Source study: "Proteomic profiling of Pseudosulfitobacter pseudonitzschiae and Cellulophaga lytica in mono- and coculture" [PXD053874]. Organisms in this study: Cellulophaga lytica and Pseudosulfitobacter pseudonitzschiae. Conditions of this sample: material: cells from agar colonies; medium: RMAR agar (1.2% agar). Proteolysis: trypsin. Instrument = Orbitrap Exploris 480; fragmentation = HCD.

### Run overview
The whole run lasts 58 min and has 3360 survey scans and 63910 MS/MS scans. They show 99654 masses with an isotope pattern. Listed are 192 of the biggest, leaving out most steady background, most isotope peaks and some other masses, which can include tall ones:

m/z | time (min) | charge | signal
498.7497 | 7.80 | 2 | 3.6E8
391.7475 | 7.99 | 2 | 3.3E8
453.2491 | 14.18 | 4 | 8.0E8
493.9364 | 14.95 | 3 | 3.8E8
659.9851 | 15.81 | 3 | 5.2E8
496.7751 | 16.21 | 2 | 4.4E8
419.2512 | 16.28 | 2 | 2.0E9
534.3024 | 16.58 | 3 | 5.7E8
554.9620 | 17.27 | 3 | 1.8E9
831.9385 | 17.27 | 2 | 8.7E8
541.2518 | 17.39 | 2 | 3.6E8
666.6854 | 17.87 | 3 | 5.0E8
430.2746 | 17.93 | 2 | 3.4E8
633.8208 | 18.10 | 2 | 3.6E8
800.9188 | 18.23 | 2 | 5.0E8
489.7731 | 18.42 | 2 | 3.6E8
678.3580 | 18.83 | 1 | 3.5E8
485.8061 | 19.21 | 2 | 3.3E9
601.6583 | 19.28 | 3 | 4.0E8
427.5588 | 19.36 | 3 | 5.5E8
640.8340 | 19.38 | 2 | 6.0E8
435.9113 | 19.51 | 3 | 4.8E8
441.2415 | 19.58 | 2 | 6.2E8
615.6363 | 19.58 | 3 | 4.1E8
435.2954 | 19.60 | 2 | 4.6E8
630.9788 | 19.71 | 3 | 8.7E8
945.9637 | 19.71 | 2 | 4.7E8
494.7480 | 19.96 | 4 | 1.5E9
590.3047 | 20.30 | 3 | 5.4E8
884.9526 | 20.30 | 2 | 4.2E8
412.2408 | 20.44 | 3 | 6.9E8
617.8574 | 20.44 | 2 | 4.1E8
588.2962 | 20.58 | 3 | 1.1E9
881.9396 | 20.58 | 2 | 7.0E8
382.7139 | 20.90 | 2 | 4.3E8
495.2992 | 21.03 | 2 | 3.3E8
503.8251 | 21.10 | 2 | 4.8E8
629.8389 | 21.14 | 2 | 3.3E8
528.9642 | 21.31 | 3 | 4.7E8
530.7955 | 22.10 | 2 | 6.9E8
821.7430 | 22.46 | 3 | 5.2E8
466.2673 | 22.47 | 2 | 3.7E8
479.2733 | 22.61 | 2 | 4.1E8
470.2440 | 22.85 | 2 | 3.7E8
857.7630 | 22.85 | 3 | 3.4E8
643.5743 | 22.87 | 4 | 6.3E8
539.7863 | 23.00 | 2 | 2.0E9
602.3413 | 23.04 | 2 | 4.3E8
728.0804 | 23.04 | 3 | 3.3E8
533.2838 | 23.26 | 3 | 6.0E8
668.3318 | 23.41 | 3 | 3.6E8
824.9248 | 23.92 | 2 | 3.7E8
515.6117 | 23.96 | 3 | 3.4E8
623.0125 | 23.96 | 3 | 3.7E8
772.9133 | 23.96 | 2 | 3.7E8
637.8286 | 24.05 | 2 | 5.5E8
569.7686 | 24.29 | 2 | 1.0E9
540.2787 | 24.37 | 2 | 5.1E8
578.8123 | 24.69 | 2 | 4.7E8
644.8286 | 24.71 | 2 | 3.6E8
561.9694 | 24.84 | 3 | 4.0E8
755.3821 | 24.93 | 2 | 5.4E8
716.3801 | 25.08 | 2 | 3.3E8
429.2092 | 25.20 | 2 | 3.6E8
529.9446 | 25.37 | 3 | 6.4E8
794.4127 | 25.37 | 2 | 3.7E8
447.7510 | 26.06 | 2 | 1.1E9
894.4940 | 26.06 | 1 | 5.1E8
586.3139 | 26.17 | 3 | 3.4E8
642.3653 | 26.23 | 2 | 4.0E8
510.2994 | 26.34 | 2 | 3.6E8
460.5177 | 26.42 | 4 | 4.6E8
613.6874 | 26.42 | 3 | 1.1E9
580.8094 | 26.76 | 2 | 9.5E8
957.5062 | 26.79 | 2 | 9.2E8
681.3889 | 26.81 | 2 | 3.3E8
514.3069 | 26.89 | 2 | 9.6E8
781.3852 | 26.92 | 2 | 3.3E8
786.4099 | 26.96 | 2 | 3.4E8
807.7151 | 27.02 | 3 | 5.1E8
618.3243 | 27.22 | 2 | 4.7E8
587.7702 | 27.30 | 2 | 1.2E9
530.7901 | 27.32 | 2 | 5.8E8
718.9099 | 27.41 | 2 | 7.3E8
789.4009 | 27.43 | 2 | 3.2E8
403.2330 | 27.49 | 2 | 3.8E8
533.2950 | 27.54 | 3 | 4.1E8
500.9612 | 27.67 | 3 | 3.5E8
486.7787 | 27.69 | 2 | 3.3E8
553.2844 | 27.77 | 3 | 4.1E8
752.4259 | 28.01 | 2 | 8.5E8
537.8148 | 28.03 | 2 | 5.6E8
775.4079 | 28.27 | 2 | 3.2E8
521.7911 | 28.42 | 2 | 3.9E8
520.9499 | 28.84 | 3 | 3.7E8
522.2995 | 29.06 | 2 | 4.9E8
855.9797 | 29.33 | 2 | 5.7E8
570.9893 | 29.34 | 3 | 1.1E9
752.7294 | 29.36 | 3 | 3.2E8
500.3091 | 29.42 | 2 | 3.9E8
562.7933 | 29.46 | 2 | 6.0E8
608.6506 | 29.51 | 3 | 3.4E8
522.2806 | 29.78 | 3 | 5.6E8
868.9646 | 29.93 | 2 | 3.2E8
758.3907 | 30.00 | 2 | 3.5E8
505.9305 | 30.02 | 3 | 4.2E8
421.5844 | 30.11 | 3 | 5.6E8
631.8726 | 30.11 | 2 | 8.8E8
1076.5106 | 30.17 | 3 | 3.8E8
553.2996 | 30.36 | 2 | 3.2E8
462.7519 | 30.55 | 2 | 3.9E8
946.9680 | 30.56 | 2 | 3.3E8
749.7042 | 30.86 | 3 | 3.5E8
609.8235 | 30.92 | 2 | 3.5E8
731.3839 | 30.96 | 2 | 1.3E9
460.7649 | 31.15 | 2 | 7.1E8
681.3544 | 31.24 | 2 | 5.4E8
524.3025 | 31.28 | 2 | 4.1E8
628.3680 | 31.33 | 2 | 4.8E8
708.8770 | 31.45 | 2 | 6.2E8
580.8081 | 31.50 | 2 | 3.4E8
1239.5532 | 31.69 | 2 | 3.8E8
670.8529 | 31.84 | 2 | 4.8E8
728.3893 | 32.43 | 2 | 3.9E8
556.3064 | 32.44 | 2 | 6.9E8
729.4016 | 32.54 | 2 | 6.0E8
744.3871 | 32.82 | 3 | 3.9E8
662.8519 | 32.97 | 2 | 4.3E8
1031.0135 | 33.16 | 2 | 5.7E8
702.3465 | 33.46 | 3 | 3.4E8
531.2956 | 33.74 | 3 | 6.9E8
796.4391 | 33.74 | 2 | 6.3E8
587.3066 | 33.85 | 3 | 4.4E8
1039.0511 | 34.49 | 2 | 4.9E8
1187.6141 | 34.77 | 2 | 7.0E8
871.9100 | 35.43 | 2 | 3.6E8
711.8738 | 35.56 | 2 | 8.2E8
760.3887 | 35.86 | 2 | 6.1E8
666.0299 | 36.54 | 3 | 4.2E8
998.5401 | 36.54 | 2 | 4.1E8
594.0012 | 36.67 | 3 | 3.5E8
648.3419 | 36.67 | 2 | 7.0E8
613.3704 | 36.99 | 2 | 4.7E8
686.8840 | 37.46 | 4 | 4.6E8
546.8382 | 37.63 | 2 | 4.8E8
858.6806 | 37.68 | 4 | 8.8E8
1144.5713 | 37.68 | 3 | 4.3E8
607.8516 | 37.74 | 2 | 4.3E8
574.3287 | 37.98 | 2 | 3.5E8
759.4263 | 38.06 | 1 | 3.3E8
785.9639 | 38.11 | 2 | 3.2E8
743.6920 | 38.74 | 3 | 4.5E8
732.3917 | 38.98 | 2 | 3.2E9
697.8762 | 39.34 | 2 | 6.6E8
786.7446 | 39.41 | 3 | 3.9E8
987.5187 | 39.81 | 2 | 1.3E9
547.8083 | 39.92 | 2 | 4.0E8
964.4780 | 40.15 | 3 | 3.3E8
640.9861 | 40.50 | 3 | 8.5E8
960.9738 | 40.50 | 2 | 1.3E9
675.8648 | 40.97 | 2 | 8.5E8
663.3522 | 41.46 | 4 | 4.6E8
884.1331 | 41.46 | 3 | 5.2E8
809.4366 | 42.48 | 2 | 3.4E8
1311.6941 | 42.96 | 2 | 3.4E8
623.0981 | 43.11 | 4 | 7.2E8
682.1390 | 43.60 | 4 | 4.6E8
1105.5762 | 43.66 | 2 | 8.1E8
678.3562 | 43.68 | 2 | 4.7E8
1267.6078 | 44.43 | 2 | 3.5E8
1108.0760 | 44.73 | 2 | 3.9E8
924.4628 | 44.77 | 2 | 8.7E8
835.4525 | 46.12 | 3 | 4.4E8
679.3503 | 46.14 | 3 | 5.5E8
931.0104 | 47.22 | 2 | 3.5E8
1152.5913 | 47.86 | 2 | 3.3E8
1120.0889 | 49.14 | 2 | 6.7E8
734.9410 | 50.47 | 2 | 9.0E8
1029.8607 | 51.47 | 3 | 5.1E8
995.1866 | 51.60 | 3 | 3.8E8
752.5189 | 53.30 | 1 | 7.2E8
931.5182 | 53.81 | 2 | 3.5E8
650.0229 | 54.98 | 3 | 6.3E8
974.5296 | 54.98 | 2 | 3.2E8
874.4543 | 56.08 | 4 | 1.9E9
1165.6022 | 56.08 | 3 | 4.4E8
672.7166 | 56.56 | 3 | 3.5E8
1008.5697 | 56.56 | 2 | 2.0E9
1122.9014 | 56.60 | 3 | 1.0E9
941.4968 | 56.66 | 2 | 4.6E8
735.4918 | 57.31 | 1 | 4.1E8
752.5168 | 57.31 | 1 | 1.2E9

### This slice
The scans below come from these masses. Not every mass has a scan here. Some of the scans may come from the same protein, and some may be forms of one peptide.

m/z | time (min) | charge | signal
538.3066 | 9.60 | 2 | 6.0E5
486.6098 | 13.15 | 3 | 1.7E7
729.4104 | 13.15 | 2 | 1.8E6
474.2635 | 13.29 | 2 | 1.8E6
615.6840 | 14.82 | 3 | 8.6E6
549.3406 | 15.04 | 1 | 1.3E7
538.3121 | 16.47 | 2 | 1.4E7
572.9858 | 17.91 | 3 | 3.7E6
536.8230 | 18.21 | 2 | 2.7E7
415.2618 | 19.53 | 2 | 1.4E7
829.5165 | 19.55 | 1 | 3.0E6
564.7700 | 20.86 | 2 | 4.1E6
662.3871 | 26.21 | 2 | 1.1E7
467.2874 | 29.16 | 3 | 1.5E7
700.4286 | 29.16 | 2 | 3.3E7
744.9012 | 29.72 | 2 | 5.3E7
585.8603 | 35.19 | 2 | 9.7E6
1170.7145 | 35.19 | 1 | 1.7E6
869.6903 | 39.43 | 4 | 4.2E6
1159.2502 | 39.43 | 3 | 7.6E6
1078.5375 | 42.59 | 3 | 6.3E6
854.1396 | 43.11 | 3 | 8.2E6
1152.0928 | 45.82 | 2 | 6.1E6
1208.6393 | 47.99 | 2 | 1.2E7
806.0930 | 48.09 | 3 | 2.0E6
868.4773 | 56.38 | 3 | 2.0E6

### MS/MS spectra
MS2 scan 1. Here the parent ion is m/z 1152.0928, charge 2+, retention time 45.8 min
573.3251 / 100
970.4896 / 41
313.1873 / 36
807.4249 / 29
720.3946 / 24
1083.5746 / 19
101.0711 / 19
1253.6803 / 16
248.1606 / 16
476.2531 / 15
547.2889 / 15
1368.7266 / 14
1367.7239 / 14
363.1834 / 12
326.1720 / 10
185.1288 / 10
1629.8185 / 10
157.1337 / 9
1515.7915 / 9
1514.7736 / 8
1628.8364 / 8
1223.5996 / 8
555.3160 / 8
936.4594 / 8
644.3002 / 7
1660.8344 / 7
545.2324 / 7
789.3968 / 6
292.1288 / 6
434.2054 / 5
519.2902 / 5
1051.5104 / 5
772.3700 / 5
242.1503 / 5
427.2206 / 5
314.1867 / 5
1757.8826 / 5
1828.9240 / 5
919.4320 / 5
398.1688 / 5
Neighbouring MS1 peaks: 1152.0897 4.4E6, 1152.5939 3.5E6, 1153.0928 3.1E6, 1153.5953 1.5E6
Plausible peptides:
  ALQYAQNFNGLIYSFPLDTK [0.99]
From: Amidohydrolase (Celly_2741, F0RAY1)
Fragment ions: 248.1606 = y2; 573.3251 = y5; 720.3946 = y6; 807.4249 = y7; 970.4896 = y8; 1083.5746 = y9; 1253.6803 = y11; 1367.7239 = y12; 1628.8364 = y14; 185.1288 = b2; 313.1873 = b3; 476.2531 = b4; 547.2889 = b5; 789.3968 = b7; 936.4594 = b8; 555.3160 = y5-H2O; 1051.5104 = y18-NH3^2; 772.3700 = b7-NH3; 919.4320 = b8-NH3; 157.1337 = a2; 519.2902 = a5; 242.1503 = internal LQ; 292.1288 = internal QY; 326.1720 = internal PLD; 398.1688 = internal YSF; 427.2206 = internal PLDT; 101.0711 = immonium Q; 1368.7266 = y12 isotope

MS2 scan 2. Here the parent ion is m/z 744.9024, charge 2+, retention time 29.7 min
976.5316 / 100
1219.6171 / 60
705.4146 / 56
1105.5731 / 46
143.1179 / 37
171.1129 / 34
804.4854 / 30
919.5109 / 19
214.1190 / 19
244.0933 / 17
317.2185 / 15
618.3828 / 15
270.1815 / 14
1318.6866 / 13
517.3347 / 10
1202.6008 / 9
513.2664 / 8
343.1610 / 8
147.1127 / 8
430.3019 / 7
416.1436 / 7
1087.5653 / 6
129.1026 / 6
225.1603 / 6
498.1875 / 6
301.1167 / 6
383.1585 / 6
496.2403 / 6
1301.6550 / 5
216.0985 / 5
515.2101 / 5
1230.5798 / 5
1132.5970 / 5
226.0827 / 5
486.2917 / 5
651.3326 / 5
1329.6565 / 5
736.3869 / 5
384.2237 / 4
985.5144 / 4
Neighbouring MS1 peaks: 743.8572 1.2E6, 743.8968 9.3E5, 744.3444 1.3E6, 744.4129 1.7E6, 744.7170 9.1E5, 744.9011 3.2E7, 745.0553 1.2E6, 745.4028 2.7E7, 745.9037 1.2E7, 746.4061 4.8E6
Plausible peptides:
  GIVNEGDVSTSLGLK [0.99]
From: Amidohydrolase (Celly_2741, F0RAY1)
Fragment ions: 147.1127 = y1; 317.2185 = y3; 430.3019 = y4; 517.3347 = y5; 618.3828 = y6; 705.4146 = y7; 804.4854 = y8; 919.5109 = y9; 976.5316 = y10; 1105.5731 = y11; 1219.6171 = y12; 1318.6866 = y13; 171.1129 = b2; 270.1815 = b3; 384.2237 = b4; 513.2664 = b5; 129.1026 = y1-H2O; 1087.5653 = y11-H2O; 1202.6008 = y12-NH3; 1301.6550 = y13-NH3; 651.3326 = y13-NH3^2; 496.2403 = b5-NH3; 143.1179 = a2; 736.3869 = precursor-NH3^2; 214.1190 = internal VN; 216.0985 = internal NE-CO; 226.0827 = internal NE-H2O; 244.0933 = internal NE; 301.1167 = internal NEG; 343.1610 = internal VNE; 416.1436 = internal NEGD

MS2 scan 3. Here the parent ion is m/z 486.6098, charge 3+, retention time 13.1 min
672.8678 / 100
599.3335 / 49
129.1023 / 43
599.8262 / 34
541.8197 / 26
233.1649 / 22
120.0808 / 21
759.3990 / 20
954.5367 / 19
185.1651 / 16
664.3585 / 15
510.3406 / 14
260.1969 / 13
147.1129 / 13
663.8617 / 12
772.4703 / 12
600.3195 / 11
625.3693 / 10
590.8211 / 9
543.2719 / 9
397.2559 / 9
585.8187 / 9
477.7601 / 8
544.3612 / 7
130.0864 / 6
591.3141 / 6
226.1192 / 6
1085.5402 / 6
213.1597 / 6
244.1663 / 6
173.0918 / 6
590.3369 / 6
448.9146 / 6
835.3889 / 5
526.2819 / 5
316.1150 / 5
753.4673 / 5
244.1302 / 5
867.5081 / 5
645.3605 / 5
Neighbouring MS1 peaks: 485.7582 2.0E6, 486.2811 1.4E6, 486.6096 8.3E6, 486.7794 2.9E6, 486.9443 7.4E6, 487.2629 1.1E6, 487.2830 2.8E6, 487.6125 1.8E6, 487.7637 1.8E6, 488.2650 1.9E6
Plausible peptides:
  IFDKSNKDIHLK [0.99]
From: Amidohydrolase (Celly_2741, F0RAY1)
Fragment ions: 147.1129 = y1; 260.1969 = y2; 397.2559 = y3; 510.3406 = y4; 625.3693 = y5; 753.4673 = y6; 867.5081 = y7; 954.5367 = y8; 541.8197 = y9^2; 599.3335 = y10^2; 672.8678 = y11^2; 448.9146 = y11^3; 591.3141 = b5; 129.1023 = y1-H2O; 130.0864 = y1-NH3; 590.8211 = y10-NH3^2; 663.8617 = y11-H2O^2; 664.3585 = y11-NH3^2; 244.1302 = b4-NH3^2; 233.1649 = a2; 120.0808 = immonium F

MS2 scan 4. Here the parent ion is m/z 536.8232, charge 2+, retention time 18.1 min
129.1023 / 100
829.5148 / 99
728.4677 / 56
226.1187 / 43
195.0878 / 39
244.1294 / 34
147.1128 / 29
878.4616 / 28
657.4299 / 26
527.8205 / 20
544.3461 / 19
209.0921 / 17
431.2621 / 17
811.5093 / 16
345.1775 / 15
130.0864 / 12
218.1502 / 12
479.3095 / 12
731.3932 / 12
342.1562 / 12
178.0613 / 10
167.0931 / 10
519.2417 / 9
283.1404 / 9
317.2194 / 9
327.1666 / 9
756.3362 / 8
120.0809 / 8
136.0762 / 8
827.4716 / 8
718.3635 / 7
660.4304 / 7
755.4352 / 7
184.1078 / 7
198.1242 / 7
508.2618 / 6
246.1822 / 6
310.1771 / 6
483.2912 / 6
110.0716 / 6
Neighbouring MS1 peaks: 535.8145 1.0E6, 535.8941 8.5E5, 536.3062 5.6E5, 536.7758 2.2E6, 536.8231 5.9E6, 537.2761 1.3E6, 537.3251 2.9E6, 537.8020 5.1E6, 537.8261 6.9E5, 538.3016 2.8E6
Plausible peptides:
  DKTALINAVK [0.99]
From: Amidohydrolase (Celly_2741, F0RAY1)
Fragment ions: 147.1128 = y1; 246.1822 = y2; 317.2194 = y3; 431.2621 = y4; 544.3461 = y5; 657.4299 = y6; 728.4677 = y7; 829.5148 = y8; 479.3095 = y9^2; 244.1294 = b2; 345.1775 = b3; 827.4716 = b8; 129.1023 = y1-H2O; 130.0864 = y1-NH3; 811.5093 = y8-H2O; 226.1187 = b2-H2O; 327.1666 = b3-H2O; 527.8205 = precursor-H2O^2

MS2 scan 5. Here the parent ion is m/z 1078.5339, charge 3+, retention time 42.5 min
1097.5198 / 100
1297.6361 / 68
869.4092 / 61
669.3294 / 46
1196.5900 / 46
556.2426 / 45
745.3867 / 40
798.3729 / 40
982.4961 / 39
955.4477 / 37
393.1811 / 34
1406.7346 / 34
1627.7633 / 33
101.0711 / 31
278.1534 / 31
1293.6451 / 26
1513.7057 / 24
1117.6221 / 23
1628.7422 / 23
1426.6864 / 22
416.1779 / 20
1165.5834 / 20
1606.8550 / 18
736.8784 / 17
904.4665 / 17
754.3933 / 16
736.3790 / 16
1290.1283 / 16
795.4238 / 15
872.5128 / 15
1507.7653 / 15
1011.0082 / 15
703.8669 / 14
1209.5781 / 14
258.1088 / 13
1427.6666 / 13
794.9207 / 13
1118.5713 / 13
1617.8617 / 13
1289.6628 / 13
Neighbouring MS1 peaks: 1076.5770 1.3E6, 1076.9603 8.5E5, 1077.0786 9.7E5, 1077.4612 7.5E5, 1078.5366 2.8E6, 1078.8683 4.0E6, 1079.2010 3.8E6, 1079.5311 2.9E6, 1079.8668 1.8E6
Plausible peptides:
  ASQETTSLHPLGALTVNSETVDLAELYDMK [0.99]
From: Amidohydrolase (Celly_2741, F0RAY1)
Fragment ions: 278.1534 = y2; 393.1811 = y3; 556.2426 = y4; 669.3294 = y5; 798.3729 = y6; 869.4092 = y7; 982.4961 = y8; 1097.5198 = y9; 1196.5900 = y10; 1297.6361 = y11; 1426.6864 = y12; 1513.7057 = y13; 1627.7633 = y14; 416.1779 = b4; 955.4477 = b9; 1165.5834 = b11; 1293.6451 = b13; 1406.7346 = b14; 703.8669 = b14^2; 1507.7653 = b15; 754.3933 = b15^2; 1606.8550 = b16; 904.4665 = b18^2; 745.3867 = b15-H2O^2; 794.9207 = b16-H2O^2; 795.4238 = b16-NH3^2; 1011.0082 = b20-NH3^2; 258.1088 = internal QE; 101.0711 = immonium Q

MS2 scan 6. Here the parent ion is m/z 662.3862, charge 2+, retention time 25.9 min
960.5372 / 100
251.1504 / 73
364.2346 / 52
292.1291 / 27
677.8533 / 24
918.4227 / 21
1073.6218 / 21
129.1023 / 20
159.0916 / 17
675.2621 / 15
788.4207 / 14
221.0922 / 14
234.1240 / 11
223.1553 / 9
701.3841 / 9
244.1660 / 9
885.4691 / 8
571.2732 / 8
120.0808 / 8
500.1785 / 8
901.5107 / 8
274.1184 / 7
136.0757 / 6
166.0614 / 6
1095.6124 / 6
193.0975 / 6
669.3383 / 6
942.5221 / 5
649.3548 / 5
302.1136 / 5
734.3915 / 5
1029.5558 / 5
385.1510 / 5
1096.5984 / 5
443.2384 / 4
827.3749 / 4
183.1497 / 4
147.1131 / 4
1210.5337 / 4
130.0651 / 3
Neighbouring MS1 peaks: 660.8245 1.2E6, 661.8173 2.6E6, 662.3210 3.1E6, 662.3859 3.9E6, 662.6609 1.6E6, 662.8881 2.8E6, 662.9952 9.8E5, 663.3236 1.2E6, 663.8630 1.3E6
Plausible peptides:
  LHIPTISTAGSVK [0.90]
From: Amidohydrolase (Celly_2741, F0RAY1)
Fragment ions: 147.1131 = y1; 649.3548 = y7; 960.5372 = y10; 1073.6218 = y11; 251.1504 = b2; 364.2346 = b3; 129.1023 = y1-H2O; 942.5221 = y10-H2O; 223.1553 = a2

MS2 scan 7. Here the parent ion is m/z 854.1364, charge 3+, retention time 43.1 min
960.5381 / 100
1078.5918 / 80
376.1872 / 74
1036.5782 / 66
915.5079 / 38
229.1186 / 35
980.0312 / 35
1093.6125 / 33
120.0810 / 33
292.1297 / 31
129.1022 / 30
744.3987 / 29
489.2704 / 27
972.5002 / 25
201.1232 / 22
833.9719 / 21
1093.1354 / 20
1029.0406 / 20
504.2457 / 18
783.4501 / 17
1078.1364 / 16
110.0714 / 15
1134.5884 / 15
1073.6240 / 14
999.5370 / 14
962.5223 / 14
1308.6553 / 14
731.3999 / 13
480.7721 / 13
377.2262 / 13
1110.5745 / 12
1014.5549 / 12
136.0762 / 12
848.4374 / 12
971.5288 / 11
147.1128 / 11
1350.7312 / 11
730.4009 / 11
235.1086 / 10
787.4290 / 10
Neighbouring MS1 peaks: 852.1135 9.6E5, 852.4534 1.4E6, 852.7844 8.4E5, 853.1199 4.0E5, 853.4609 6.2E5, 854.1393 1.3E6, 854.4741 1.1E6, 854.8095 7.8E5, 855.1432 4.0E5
Compared with scan 6, this peptide measures about 1236.63 Da heavier. The peaks in common include scan 6's y1, y10 and y11.
Plausible peptides:
  DLFILEYTGGKLHIPTISTAGSVK [0.90]
From: Amidohydrolase (Celly_2741, F0RAY1)
Fragment ions: 147.1128 = y1; 960.5381 = y10; 480.7721 = y10^2; 1073.6240 = y11; 783.4501 = y16^2; 833.9719 = y17^2; 915.5079 = y18^2; 980.0312 = y19^2; 1036.5782 = y20^2; 229.1186 = b2; 376.1872 = b3; 489.2704 = b4; 731.3999 = b6; 1350.7312 = b12; 744.3987 = b13^2; 129.1022 = y1-H2O; 201.1232 = a2; 110.0714 = immonium H; 120.0810 = immonium F; 136.0762 = immonium Y

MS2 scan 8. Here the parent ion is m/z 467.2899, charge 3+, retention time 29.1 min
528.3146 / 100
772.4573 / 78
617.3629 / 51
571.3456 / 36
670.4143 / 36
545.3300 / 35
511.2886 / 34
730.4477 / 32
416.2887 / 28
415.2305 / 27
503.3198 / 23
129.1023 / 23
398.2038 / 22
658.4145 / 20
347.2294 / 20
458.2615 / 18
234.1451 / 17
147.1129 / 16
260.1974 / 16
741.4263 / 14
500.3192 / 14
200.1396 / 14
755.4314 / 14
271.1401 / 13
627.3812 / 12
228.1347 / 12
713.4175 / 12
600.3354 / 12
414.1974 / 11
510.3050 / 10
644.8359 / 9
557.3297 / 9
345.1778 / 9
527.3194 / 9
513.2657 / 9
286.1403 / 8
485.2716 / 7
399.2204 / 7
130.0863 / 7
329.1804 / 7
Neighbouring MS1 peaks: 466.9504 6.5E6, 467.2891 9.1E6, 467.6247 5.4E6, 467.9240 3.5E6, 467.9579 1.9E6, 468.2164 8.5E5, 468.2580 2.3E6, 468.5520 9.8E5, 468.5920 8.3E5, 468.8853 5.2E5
Plausible peptides:
  TKDILVLNGVISK [0.99]
From: Amidohydrolase (Celly_2741, F0RAY1)
Fragment ions: 147.1129 = y1; 234.1451 = y2; 347.2294 = y3; 503.3198 = y5; 617.3629 = y6; 730.4477 = y7; 345.1778 = b3; 458.2615 = b4; 571.3456 = b5; 670.4143 = b6; 527.3194 = b10^2; 627.3812 = b12^2; 129.1023 = y1-H2O; 130.0863 = y1-NH3; 600.3354 = y6-NH3; 713.4175 = y7-NH3; 271.1401 = internal NGV

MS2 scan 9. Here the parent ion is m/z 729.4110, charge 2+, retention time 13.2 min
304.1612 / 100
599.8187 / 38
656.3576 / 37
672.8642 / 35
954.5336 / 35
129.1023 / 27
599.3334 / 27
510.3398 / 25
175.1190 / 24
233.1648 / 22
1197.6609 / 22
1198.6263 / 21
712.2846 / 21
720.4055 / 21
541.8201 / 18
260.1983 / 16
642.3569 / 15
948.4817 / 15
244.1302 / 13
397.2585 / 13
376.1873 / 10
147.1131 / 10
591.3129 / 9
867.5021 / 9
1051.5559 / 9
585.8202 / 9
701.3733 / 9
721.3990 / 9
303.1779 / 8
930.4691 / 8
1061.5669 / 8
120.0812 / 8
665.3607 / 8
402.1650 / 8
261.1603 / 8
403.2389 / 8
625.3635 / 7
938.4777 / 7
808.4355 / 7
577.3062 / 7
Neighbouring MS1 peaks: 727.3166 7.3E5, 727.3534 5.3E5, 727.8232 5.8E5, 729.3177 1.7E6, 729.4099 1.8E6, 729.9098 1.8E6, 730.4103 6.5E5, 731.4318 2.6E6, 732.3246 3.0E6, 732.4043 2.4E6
The same neutral mass as scan 3, at another charge and at about the same time. The peaks in common include that scan's y3, y4, y5, y7, y8, y9^2, y10^2 and y11^2.
Plausible peptides:
  IFDKSNKDIHLK [0.99]
From: Amidohydrolase (Celly_2741, F0RAY1)
Fragment ions: 147.1131 = y1; 260.1983 = y2; 397.2585 = y3; 510.3398 = y4; 625.3635 = y5; 867.5021 = y7; 954.5336 = y8; 541.8201 = y9^2; 1197.6609 = y10; 599.3334 = y10^2; 672.8642 = y11^2; 261.1603 = b2; 376.1873 = b3; 591.3129 = b5; 948.4817 = b8; 1061.5669 = b9; 1198.6263 = b10; 599.8187 = b10^2; 656.3576 = b11^2; 129.1023 = y1-H2O; 930.4691 = b8-H2O; 233.1648 = a2; 720.4055 = precursor-H2O^2; 244.1302 = internal DK; 120.0812 = immonium F

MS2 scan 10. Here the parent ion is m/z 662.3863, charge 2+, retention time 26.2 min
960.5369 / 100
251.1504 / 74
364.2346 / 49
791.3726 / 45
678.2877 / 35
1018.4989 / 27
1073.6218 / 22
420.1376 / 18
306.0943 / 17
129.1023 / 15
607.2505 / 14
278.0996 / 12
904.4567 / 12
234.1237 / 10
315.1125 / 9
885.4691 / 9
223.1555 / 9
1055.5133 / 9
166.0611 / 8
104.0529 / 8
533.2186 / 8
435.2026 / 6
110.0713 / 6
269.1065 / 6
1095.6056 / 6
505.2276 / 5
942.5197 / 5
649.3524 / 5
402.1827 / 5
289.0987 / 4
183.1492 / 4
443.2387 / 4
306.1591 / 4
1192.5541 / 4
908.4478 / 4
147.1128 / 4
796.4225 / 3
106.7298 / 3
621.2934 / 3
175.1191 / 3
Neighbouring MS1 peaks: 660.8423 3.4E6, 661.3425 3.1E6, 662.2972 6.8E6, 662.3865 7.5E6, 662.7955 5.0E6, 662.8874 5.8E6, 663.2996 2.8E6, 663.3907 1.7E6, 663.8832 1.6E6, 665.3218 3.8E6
The same precursor as scan 6 and at about the same time. The peaks in common include scan 6's b2, b3, y1, y7, y10 and y11.
Plausible peptides:
  LHIPTISTAGSVK [0.90]
From: Amidohydrolase (Celly_2741, F0RAY1)
Fragment ions: 147.1128 = y1; 649.3524 = y7; 960.5369 = y10; 1073.6218 = y11; 251.1504 = b2; 364.2346 = b3; 129.1023 = y1-H2O; 942.5197 = y10-H2O; 223.1555 = a2; 110.0713 = immonium H

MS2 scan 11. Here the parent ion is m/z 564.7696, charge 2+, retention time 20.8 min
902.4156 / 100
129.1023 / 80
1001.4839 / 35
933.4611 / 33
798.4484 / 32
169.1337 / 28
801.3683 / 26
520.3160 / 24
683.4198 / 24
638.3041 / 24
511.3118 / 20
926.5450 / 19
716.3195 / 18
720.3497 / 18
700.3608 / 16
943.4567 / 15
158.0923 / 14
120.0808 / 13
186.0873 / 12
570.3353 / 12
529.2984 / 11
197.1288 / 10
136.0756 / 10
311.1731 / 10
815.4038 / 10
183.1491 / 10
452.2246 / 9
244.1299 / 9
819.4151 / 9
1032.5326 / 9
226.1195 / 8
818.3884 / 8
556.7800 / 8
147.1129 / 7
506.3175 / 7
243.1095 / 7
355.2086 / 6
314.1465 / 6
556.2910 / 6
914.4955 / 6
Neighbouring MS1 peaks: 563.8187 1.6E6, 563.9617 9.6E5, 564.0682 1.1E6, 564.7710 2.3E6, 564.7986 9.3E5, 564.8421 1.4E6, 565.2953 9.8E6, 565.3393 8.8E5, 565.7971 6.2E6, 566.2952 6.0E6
Plausible peptides:
  NAGAVGFSDYK [0.99]
From: Amidohydrolase (Celly_2741, F0RAY1)
Fragment ions: 147.1129 = y1; 716.3195 = y6; 815.4038 = y7; 943.4567 = y9; 186.0873 = b2; 243.1095 = b3; 314.1465 = b4; 129.1023 = y1-H2O; 452.2246 = b6-H2O; 158.0923 = a2; 120.0808 = immonium F; 136.0756 = immonium Y
Looks chimeric with: RIQTAIDKLA (2+), giving 570.3353 = b5; 683.4198 = b6; 798.4484 = b7; 926.5450 = b8

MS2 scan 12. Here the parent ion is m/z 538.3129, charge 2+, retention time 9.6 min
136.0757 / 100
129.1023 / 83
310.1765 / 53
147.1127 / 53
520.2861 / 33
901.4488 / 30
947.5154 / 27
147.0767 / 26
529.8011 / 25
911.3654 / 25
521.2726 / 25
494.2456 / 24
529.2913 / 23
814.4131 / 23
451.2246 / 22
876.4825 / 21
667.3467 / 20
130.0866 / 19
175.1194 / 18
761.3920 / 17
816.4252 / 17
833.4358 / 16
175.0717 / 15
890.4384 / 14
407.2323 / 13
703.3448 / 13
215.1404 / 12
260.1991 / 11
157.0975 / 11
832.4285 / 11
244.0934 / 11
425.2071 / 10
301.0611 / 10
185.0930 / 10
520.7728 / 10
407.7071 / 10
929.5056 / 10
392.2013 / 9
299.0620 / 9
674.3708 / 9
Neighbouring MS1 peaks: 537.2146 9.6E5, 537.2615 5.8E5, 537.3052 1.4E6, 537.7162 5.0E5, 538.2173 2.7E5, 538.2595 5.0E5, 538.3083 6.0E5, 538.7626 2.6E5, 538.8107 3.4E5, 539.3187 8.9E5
Plausible peptides:
  KATSNSNLLK [0.85]
  none of these [0.15]
From: Amidohydrolase (Celly_2741, F0RAY1)
Fragment ions: 147.1127 = y1; 260.1991 = y2; 876.4825 = y8; 947.5154 = y9; 703.3448 = b7; 816.4252 = b8; 929.5056 = b9; 129.1023 = y1-H2O; 130.0866 = y1-NH3; 529.8011 = precursor-NH3^2

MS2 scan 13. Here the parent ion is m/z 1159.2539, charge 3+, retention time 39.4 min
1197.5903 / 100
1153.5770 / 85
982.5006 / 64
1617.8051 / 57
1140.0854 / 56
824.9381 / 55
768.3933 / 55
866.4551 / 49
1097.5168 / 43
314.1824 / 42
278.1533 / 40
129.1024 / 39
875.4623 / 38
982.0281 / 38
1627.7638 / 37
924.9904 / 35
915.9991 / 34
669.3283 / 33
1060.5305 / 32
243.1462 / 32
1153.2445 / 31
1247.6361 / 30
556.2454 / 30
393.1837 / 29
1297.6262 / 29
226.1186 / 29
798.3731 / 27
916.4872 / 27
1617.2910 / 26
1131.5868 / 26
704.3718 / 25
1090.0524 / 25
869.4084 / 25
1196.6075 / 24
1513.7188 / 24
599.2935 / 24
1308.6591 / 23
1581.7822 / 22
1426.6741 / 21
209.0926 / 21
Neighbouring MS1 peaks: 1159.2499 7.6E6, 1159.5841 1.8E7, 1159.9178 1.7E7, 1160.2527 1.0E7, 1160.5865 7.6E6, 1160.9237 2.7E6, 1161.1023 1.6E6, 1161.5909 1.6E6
Relative to scan 5, the neutral mass is about 242.16 Da heavier. Recurring here: scan 5's y7, y8, y9, y10, y11, y12, y13 and y14. Shifted by that mass, divided by the ion's charge: that scan's b9 to 1197.5903 (b11 here), b14^2 to 824.9381 (b16^2 here), b15^2 to 875.4623 (b17^2 here).
Plausible peptides:
  NKASQETTSLHPLGALTVNSETVDLAELYDMK [0.99]
From: Amidohydrolase (Celly_2741, F0RAY1)
Fragment ions: 278.1533 = y2; 393.1837 = y3; 556.2454 = y4; 669.3283 = y5; 798.3731 = y6; 869.4084 = y7; 982.5006 = y8; 1097.5168 = y9; 1196.6075 = y10; 1297.6262 = y11; 1426.6741 = y12; 1513.7188 = y13; 1627.7638 = y14; 1140.0854 = y21^2; 1308.6591 = y24^2; 1581.7822 = y29^2; 1617.2910 = y30^2; 243.1462 = b2; 314.1824 = b3; 1060.5305 = b10; 1197.5903 = b11; 599.2935 = b11^2; 704.3718 = b13^2; 768.3933 = b15^2; 824.9381 = b16^2; 875.4623 = b17^2; 924.9904 = b18^2; 982.0281 = b19^2; 1090.0524 = b21^2; 1247.6361 = b24^2; 129.1024 = y1-H2O; 226.1186 = b2-NH3; 866.4551 = b17-H2O^2; 915.9991 = b18-H2O^2; 916.4872 = b18-NH3^2; 1131.5868 = b22-H2O^2; 1153.2445 = precursor-H2O^3; 1153.5770 = precursor-NH3^3; 1617.8051 = y30^2 isotope

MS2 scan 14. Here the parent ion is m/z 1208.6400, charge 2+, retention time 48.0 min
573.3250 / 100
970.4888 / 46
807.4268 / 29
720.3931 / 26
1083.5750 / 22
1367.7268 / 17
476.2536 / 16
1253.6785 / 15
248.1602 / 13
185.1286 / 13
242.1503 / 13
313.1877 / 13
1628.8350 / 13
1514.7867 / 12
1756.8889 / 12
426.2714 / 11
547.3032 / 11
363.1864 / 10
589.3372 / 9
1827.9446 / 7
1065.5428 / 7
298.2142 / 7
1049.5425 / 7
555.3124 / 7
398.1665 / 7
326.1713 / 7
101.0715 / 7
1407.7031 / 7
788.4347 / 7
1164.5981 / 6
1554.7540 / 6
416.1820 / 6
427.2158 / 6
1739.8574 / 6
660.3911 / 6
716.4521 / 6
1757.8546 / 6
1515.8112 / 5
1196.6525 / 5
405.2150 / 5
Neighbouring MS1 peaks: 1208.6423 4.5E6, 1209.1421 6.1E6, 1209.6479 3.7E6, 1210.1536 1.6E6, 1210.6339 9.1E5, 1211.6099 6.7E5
Compared with scan 1, this peptide measures about 113.09 Da heavier. Shared peaks include that scan's y5, y6, y7, y8, y9, y11, y12 and y14. Shifted by that mass: scan 1's b3 to 426.2714 (b4 here), b4 to 589.3372 (b5 here), b8 to 1049.5425 (b9 here).
Plausible peptides:
  IALQYAQNFNGLIYSFPLDTK [0.99]
From: Amidohydrolase (Celly_2741, F0RAY1)
Fragment ions: 248.1602 = y2; 363.1864 = y3; 573.3250 = y5; 720.3931 = y6; 807.4268 = y7; 970.4888 = y8; 1083.5750 = y9; 1196.6525 = y10; 1253.6785 = y11; 1367.7268 = y12; 1514.7867 = y13; 1628.8350 = y14; 1756.8889 = y15; 1827.9446 = y16; 185.1286 = b2; 298.2142 = b3; 426.2714 = b4; 589.3372 = b5; 788.4347 = b7; 1049.5425 = b9; 555.3124 = y5-H2O; 1739.8574 = y15-NH3; 242.1503 = internal LQ; 313.1877 = internal ALQ; 326.1713 = internal PLD; 405.2150 = internal LQY; 427.2158 = internal PLDT; 476.2536 = internal ALQY; 101.0715 = immonium Q

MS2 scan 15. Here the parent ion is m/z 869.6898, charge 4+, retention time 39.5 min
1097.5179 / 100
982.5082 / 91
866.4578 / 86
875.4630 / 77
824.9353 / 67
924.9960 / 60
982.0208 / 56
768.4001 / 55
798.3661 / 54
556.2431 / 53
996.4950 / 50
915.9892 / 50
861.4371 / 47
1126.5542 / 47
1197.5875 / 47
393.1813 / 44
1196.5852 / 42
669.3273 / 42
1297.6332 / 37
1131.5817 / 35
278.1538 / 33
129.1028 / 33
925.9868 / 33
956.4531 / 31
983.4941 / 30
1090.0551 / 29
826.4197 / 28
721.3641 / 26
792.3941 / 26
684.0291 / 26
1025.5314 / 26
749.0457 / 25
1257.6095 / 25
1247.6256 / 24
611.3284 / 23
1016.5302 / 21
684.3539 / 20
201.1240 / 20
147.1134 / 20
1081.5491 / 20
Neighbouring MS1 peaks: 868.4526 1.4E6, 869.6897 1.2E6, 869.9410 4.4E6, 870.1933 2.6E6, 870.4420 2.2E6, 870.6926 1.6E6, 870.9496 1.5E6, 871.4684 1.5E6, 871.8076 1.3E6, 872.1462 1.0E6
Same neutral mass as scan 13, at another charge and at about the same time. Recurring here: scan 13's y2, y3, y4, y5, y6, y9, y10 and y11.
Plausible peptides:
  NKASQETTSLHPLGALTVNSETVDLAELYDMK [0.99]
From: Amidohydrolase (Celly_2741, F0RAY1)
Fragment ions: 147.1134 = y1; 278.1538 = y2; 393.1813 = y3; 556.2431 = y4; 669.3273 = y5; 798.3661 = y6; 1097.5179 = y9; 1196.5852 = y10; 1297.6332 = y11; 1197.5875 = b11; 768.4001 = b15^2; 824.9353 = b16^2; 875.4630 = b17^2; 924.9960 = b18^2; 982.0208 = b19^2; 1025.5314 = b20^2; 684.0291 = b20^3; 1090.0551 = b21^2; 1247.6256 = b24^2; 129.1028 = y1-H2O; 866.4578 = b17-H2O^2; 915.9892 = b18-H2O^2; 1016.5302 = b20-H2O^2; 1081.5491 = b21-NH3^2; 1131.5817 = b22-H2O^2; 201.1240 = internal SL

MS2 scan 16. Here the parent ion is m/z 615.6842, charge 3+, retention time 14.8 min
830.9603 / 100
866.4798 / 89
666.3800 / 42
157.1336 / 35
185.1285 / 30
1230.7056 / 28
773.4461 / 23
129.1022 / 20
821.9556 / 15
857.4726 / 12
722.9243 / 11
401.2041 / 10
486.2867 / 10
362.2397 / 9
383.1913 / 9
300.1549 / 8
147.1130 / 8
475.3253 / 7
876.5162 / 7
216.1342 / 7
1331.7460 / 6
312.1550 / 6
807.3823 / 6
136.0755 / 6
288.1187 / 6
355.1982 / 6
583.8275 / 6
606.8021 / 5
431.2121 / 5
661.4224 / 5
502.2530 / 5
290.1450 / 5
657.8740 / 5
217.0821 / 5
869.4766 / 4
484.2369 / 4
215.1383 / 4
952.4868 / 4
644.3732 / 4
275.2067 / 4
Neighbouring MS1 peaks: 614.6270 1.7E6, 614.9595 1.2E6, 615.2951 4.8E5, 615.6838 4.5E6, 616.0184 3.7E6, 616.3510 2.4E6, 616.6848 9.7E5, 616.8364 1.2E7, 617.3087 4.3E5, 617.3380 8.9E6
Plausible peptides:
  IADTITPEKNTSVISKK [0.99]
From: Amidohydrolase (Celly_2741, F0RAY1)
Fragment ions: 147.1130 = y1; 275.2067 = y2; 362.2397 = y3; 475.3253 = y4; 661.4224 = y6; 876.5162 = y8; 1230.7056 = y11; 1331.7460 = y12; 666.3800 = y12^2; 722.9243 = y13^2; 773.4461 = y14^2; 830.9603 = y15^2; 866.4798 = y16^2; 185.1285 = b2; 300.1549 = b3; 401.2041 = b4; 129.1022 = y1-H2O; 657.8740 = y12-NH3^2; 821.9556 = y15-H2O^2; 857.4726 = y16-H2O^2; 383.1913 = b4-H2O; 157.1336 = a2; 215.1383 = internal TI; 216.1342 = internal SK; 217.0821 = internal DT; 288.1187 = internal ADT; 355.1982 = internal PEK; 431.2121 = internal DTIT

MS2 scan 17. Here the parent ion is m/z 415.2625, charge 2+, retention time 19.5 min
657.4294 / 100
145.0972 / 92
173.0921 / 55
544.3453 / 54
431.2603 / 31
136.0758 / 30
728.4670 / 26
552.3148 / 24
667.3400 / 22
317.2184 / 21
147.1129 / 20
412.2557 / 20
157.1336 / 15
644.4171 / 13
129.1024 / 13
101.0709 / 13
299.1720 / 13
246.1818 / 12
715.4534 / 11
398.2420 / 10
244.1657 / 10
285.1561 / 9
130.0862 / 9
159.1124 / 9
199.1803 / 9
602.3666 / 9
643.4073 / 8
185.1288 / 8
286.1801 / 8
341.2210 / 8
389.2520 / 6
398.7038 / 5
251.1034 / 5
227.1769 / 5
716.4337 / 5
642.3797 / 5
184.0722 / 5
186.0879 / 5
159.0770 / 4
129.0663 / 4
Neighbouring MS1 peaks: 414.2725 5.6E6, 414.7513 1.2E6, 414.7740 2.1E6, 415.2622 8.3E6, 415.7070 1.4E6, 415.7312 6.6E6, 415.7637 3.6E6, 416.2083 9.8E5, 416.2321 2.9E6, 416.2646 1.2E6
Against scan 4, the neutral mass is about 243.12 Da lighter. The peaks in common include that scan's y1, y2, y3, y4, y5, y6 and y7.
Plausible peptides:
  TALINAVK [0.99]
From: Amidohydrolase (Celly_2741, F0RAY1)
Fragment ions: 147.1129 = y1; 246.1818 = y2; 317.2184 = y3; 431.2603 = y4; 544.3453 = y5; 657.4294 = y6; 728.4670 = y7; 173.0921 = b2; 129.1024 = y1-H2O; 130.0862 = y1-NH3; 145.0972 = a2; 157.1336 = internal AL-CO; 185.1288 = internal AL; 186.0879 = internal NA; 199.1803 = internal LI-CO; 227.1769 = internal LI; 285.1561 = internal NAV; 299.1720 = internal INA; 341.2210 = internal LIN; 398.2420 = internal INAV; 412.2557 = internal ALIN

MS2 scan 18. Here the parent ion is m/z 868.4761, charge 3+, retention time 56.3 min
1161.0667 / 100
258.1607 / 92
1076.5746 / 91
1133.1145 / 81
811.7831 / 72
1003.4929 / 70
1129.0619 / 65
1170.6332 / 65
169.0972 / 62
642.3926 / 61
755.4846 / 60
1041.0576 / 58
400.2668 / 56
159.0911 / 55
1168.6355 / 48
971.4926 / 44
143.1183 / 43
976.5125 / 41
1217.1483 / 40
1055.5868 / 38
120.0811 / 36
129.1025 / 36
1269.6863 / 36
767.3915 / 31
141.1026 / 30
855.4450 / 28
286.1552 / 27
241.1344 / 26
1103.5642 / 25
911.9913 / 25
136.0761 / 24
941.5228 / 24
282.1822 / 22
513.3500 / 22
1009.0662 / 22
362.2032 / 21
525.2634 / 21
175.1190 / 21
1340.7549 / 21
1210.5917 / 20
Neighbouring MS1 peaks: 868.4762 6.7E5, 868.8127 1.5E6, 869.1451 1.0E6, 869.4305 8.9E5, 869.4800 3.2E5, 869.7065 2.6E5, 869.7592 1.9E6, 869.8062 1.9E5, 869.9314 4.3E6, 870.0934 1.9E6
Plausible peptides:
  GIPALAEELQVARDLFILEYTGGK [0.90]
From: Amidohydrolase (Celly_2741, F0RAY1)
Fragment ions: 362.2032 = y4; 525.2634 = y5; 767.3915 = y7; 911.9913 = y16^2; 976.5125 = y17^2; 1041.0576 = y18^2; 1076.5746 = y19^2; 1133.1145 = y20^2; 1168.6355 = y21^2; 1217.1483 = y22^2; 129.1025 = y1-H2O; 143.1183 = a2; 282.1822 = internal IPA; 120.0811 = immonium F; 136.0761 = immonium Y
Looks chimeric with: WVDTVM(+15.99)ELM(+15.99)EAVDNWIELPKR (3+), giving 175.1190 = y1; 286.1552 = b2; 400.2668 = y3; 513.3500 = y4; 642.3926 = y5; 1269.6863 = y10

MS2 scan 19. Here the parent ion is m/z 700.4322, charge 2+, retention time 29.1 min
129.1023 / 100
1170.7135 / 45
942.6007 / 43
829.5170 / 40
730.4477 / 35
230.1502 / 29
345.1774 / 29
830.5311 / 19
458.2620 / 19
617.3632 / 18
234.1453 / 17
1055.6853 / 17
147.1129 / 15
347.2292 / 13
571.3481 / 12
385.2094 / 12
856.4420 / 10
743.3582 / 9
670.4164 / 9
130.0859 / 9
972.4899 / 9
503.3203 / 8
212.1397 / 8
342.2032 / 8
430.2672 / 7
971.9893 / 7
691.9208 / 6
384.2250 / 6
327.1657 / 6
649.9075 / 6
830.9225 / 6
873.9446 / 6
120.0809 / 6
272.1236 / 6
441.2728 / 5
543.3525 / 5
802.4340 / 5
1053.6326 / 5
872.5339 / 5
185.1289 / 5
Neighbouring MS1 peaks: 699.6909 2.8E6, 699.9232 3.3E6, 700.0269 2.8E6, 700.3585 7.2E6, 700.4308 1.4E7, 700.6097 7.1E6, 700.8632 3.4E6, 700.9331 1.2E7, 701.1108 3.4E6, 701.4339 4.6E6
The same neutral mass as scan 8, at another charge and at about the same time. Shared peaks include that scan's b5, b6, y1, y2, y3, y5, y6 and y7.
Plausible peptides:
  TKDILVLNGVISK [0.99]
From: Amidohydrolase (Celly_2741, F0RAY1)
Fragment ions: 147.1129 = y1; 234.1453 = y2; 347.2292 = y3; 503.3203 = y5; 617.3632 = y6; 730.4477 = y7; 829.5170 = y8; 942.6007 = y9; 1055.6853 = y10; 1170.7135 = y11; 649.9075 = y12^2; 230.1502 = b2; 345.1774 = b3; 458.2620 = b4; 571.3481 = b5; 670.4164 = b6; 1053.6326 = b10; 129.1023 = y1-H2O; 130.0859 = y1-NH3; 212.1397 = b2-H2O; 327.1657 = b3-H2O; 430.2672 = a4; 543.3525 = a5; 691.9208 = precursor-NH3^2; 342.2032 = internal DIL; 384.2250 = internal VLNG; 441.2728 = internal DILV

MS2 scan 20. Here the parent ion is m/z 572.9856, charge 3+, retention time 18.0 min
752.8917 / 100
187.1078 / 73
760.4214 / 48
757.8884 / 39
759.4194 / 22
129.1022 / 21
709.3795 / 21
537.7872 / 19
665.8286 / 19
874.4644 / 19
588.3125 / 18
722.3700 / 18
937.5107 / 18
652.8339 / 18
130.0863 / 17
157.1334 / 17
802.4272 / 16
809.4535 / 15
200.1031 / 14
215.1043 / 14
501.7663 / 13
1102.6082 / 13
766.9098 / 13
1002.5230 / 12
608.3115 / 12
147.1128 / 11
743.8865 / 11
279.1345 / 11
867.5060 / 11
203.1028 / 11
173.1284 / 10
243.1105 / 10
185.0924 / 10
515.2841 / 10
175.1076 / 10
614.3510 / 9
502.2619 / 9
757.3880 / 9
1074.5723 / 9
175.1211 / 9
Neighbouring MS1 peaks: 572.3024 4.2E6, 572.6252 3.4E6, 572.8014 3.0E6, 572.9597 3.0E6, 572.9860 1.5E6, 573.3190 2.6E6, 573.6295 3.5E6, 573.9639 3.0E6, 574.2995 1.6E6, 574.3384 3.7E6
Relative to scan 16, the neutral mass is about 128.10 Da lighter. Recurring here: that scan's y1. Shifted by that mass, divided by the ion's charge: that scan's y11 to 1102.6082 (y10 here), y15^2 to 766.9098 (y14^2 here), y16^2 to 802.4272 (y15^2 here).
Plausible peptides:
  IADTITPEKNTSVISK [0.90]
From: Amidohydrolase (Celly_2741, F0RAY1)
Fragment ions: 147.1128 = y1; 1102.6082 = y10; 766.9098 = y14^2; 802.4272 = y15^2; 129.1022 = y1-H2O; 130.0863 = y1-NH3; 157.1334 = a2

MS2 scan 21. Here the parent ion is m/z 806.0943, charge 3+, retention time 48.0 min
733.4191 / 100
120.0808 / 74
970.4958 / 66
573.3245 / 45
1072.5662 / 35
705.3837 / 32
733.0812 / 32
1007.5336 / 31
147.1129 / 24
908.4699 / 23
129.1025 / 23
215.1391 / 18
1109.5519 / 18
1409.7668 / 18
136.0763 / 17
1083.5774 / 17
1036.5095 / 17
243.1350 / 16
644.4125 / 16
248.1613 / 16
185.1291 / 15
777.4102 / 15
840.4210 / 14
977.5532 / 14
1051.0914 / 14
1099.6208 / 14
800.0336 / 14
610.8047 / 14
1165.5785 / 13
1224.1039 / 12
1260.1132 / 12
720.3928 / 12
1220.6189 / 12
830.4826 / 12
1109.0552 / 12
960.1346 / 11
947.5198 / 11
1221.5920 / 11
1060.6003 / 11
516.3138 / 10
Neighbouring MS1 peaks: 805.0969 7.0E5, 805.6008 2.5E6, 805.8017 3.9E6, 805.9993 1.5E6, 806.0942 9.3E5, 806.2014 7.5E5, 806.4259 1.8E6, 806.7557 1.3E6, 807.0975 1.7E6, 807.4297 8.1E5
The same neutral mass as scan 14, at another charge and at about the same time. Shared peaks include scan 14's b2, y2, y5, y6, y8 and y9.
Plausible peptides:
  IALQYAQNFNGLIYSFPLDTK [0.90]
From: Amidohydrolase (Celly_2741, F0RAY1)
Fragment ions: 147.1129 = y1; 248.1613 = y2; 573.3245 = y5; 720.3928 = y6; 970.4958 = y8; 1083.5774 = y9; 185.1291 = b2; 1220.6189 = b11; 129.1025 = y1-H2O; 120.0808 = immonium F; 136.0763 = immonium Y

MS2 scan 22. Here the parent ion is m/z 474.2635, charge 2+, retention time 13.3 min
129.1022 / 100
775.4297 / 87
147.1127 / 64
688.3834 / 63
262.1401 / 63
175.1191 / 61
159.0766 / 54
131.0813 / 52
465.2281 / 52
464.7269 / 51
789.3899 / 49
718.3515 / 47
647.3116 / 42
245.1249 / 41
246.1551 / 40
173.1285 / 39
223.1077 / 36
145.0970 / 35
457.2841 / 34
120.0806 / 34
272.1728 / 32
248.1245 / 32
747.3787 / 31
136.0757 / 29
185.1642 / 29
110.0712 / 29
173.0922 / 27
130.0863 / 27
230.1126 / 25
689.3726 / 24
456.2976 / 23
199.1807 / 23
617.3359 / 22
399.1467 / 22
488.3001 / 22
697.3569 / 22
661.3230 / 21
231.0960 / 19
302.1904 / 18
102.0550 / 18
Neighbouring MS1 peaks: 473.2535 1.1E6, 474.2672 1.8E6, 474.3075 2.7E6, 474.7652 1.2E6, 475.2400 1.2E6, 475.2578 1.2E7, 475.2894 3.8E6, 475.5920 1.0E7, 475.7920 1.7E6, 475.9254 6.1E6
Plausible peptides:
  ATSNSNLLK [0.45]
  none of these [0.55]
From: Amidohydrolase (Celly_2741, F0RAY1), if the peptide is right
Fragment ions: 147.1127 = y1; 775.4297 = y7; 173.0922 = b2; 129.1022 = y1-H2O; 130.0863 = y1-NH3; 145.0970 = a2

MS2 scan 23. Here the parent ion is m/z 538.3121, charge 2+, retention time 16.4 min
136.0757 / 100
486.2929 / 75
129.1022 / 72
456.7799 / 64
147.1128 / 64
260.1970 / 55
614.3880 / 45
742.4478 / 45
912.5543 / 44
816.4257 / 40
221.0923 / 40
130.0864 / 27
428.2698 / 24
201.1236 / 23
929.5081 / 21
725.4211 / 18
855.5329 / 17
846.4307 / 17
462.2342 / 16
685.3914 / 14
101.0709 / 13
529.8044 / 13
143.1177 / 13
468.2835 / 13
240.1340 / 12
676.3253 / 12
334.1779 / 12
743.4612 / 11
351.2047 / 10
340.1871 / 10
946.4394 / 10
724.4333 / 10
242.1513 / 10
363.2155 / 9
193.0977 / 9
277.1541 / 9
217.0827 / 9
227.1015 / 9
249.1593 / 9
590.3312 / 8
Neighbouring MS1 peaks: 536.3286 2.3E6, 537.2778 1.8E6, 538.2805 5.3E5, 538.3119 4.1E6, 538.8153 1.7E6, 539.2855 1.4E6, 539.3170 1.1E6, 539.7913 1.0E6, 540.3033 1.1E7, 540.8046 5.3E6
Plausible peptides:
  YGLQKPEIK [0.99]
From: Amidohydrolase (Celly_2741, F0RAY1)
Fragment ions: 147.1128 = y1; 260.1970 = y2; 486.2929 = y4; 614.3880 = y5; 742.4478 = y6; 855.5329 = y7; 428.2698 = y7^2; 912.5543 = y8; 456.7799 = y8^2; 221.0923 = b2; 334.1779 = b3; 462.2342 = b4; 590.3312 = b5; 816.4257 = b7; 929.5081 = b8; 129.1022 = y1-H2O; 130.0864 = y1-NH3; 468.2835 = y4-H2O; 724.4333 = y6-H2O; 725.4211 = y6-NH3; 363.2155 = y6-NH3^2; 193.0977 = a2; 227.1015 = internal PE; 242.1513 = internal LQ; 340.1871 = internal PEI; 101.0709 = immonium Q; 136.0757 = immonium Y

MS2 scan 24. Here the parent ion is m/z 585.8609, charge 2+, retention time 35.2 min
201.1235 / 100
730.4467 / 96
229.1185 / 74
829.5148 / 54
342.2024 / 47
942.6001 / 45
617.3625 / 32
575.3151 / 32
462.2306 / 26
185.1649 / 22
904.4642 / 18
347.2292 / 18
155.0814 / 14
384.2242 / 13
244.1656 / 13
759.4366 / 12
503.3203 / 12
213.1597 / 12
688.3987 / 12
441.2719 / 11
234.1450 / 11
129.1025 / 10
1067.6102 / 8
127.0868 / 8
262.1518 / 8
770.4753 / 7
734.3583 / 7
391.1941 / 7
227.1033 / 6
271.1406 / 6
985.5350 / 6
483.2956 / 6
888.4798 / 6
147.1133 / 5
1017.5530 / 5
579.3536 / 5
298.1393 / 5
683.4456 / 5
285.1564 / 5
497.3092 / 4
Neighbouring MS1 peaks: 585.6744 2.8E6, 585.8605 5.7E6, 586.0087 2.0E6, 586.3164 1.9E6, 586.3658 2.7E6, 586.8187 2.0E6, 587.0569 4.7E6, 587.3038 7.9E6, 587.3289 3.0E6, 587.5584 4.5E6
Relative to scan 8, this peptide measures about 229.14 Da lighter. The peaks in common include that scan's y1, y2, y3, y5, y6 and y7. Shifted by that mass: that scan's b4 to 229.1185 (b2 here), b5 to 342.2024 (b3 here), b6 to 441.2719 (b4 here).
Plausible peptides:
  DILVLNGVISK [0.99]
From: Amidohydrolase (Celly_2741, F0RAY1)
Fragment ions: 147.1133 = y1; 234.1450 = y2; 347.2292 = y3; 503.3203 = y5; 617.3625 = y6; 730.4467 = y7; 829.5148 = y8; 942.6001 = y9; 229.1185 = b2; 342.2024 = b3; 441.2719 = b4; 129.1025 = y1-H2O; 201.1235 = a2; 185.1649 = internal LV-CO; 213.1597 = internal LV; 271.1406 = internal NGV; 285.1564 = internal LNG; 384.2242 = internal VLNG

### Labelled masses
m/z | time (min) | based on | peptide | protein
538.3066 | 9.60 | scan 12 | KATSNSNLLK | Amidohydrolase (F0RAY1)
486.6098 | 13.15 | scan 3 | IFDKSNKDIHLK | Amidohydrolase (F0RAY1)
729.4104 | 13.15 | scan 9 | IFDKSNKDIHLK | Amidohydrolase (F0RAY1)
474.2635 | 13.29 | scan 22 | ATSNSNLLK (only a guess) | Amidohydrolase (F0RAY1), if the peptide is right
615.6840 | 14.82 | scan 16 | IADTITPEKNTSVISKK | Amidohydrolase (F0RAY1)
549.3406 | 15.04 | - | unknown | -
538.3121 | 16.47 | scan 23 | YGLQKPEIK | Amidohydrolase (F0RAY1)
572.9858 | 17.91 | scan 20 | IADTITPEKNTSVISK | Amidohydrolase (F0RAY1)
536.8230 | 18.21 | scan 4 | DKTALINAVK | Amidohydrolase (F0RAY1)
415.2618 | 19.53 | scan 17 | TALINAVK | Amidohydrolase (F0RAY1)
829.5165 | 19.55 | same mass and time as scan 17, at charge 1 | TALINAVK | Amidohydrolase (F0RAY1)
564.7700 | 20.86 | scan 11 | NAGAVGFSDYK | Amidohydrolase (F0RAY1)
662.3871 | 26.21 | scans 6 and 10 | LHIPTISTAGSVK | Amidohydrolase (F0RAY1)
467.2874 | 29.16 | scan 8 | TKDILVLNGVISK | Amidohydrolase (F0RAY1)
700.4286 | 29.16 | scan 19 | TKDILVLNGVISK | Amidohydrolase (F0RAY1)
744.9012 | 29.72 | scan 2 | GIVNEGDVSTSLGLK | Amidohydrolase (F0RAY1)
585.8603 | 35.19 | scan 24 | DILVLNGVISK | Amidohydrolase (F0RAY1)
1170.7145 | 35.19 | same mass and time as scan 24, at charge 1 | DILVLNGVISK | Amidohydrolase (F0RAY1)
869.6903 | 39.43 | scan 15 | NKASQETTSLHPLGALTVNSETVDLAELYDMK | Amidohydrolase (F0RAY1)
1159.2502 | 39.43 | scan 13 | NKASQETTSLHPLGALTVNSETVDLAELYDMK | Amidohydrolase (F0RAY1)
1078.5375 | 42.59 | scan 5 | ASQETTSLHPLGALTVNSETVDLAELYDMK | Amidohydrolase (F0RAY1)
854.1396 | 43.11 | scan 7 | DLFILEYTGGKLHIPTISTAGSVK | Amidohydrolase (F0RAY1)
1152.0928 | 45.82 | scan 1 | ALQYAQNFNGLIYSFPLDTK | Amidohydrolase (F0RAY1)
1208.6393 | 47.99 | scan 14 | IALQYAQNFNGLIYSFPLDTK | Amidohydrolase (F0RAY1)
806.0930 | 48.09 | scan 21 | IALQYAQNFNGLIYSFPLDTK | Amidohydrolase (F0RAY1)
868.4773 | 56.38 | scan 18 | GIPALAEELQVARDLFILEYTGGK | Amidohydrolase (F0RAY1)

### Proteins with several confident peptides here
- Scans 1, 2, 3, 4, 5, 6, 7, 8, 9, 10, 11, 12, 13, 14, 15, 16, 17, 18, 19, 20, 21, 23 and 24: 18 peptides of Amidohydrolase (Celly_2741, F0RAY1). These scans cover residues 10-51, 113-186, 191-242, 288-297 and 357-365 of its 418 residues. Scan 22 may belong here too.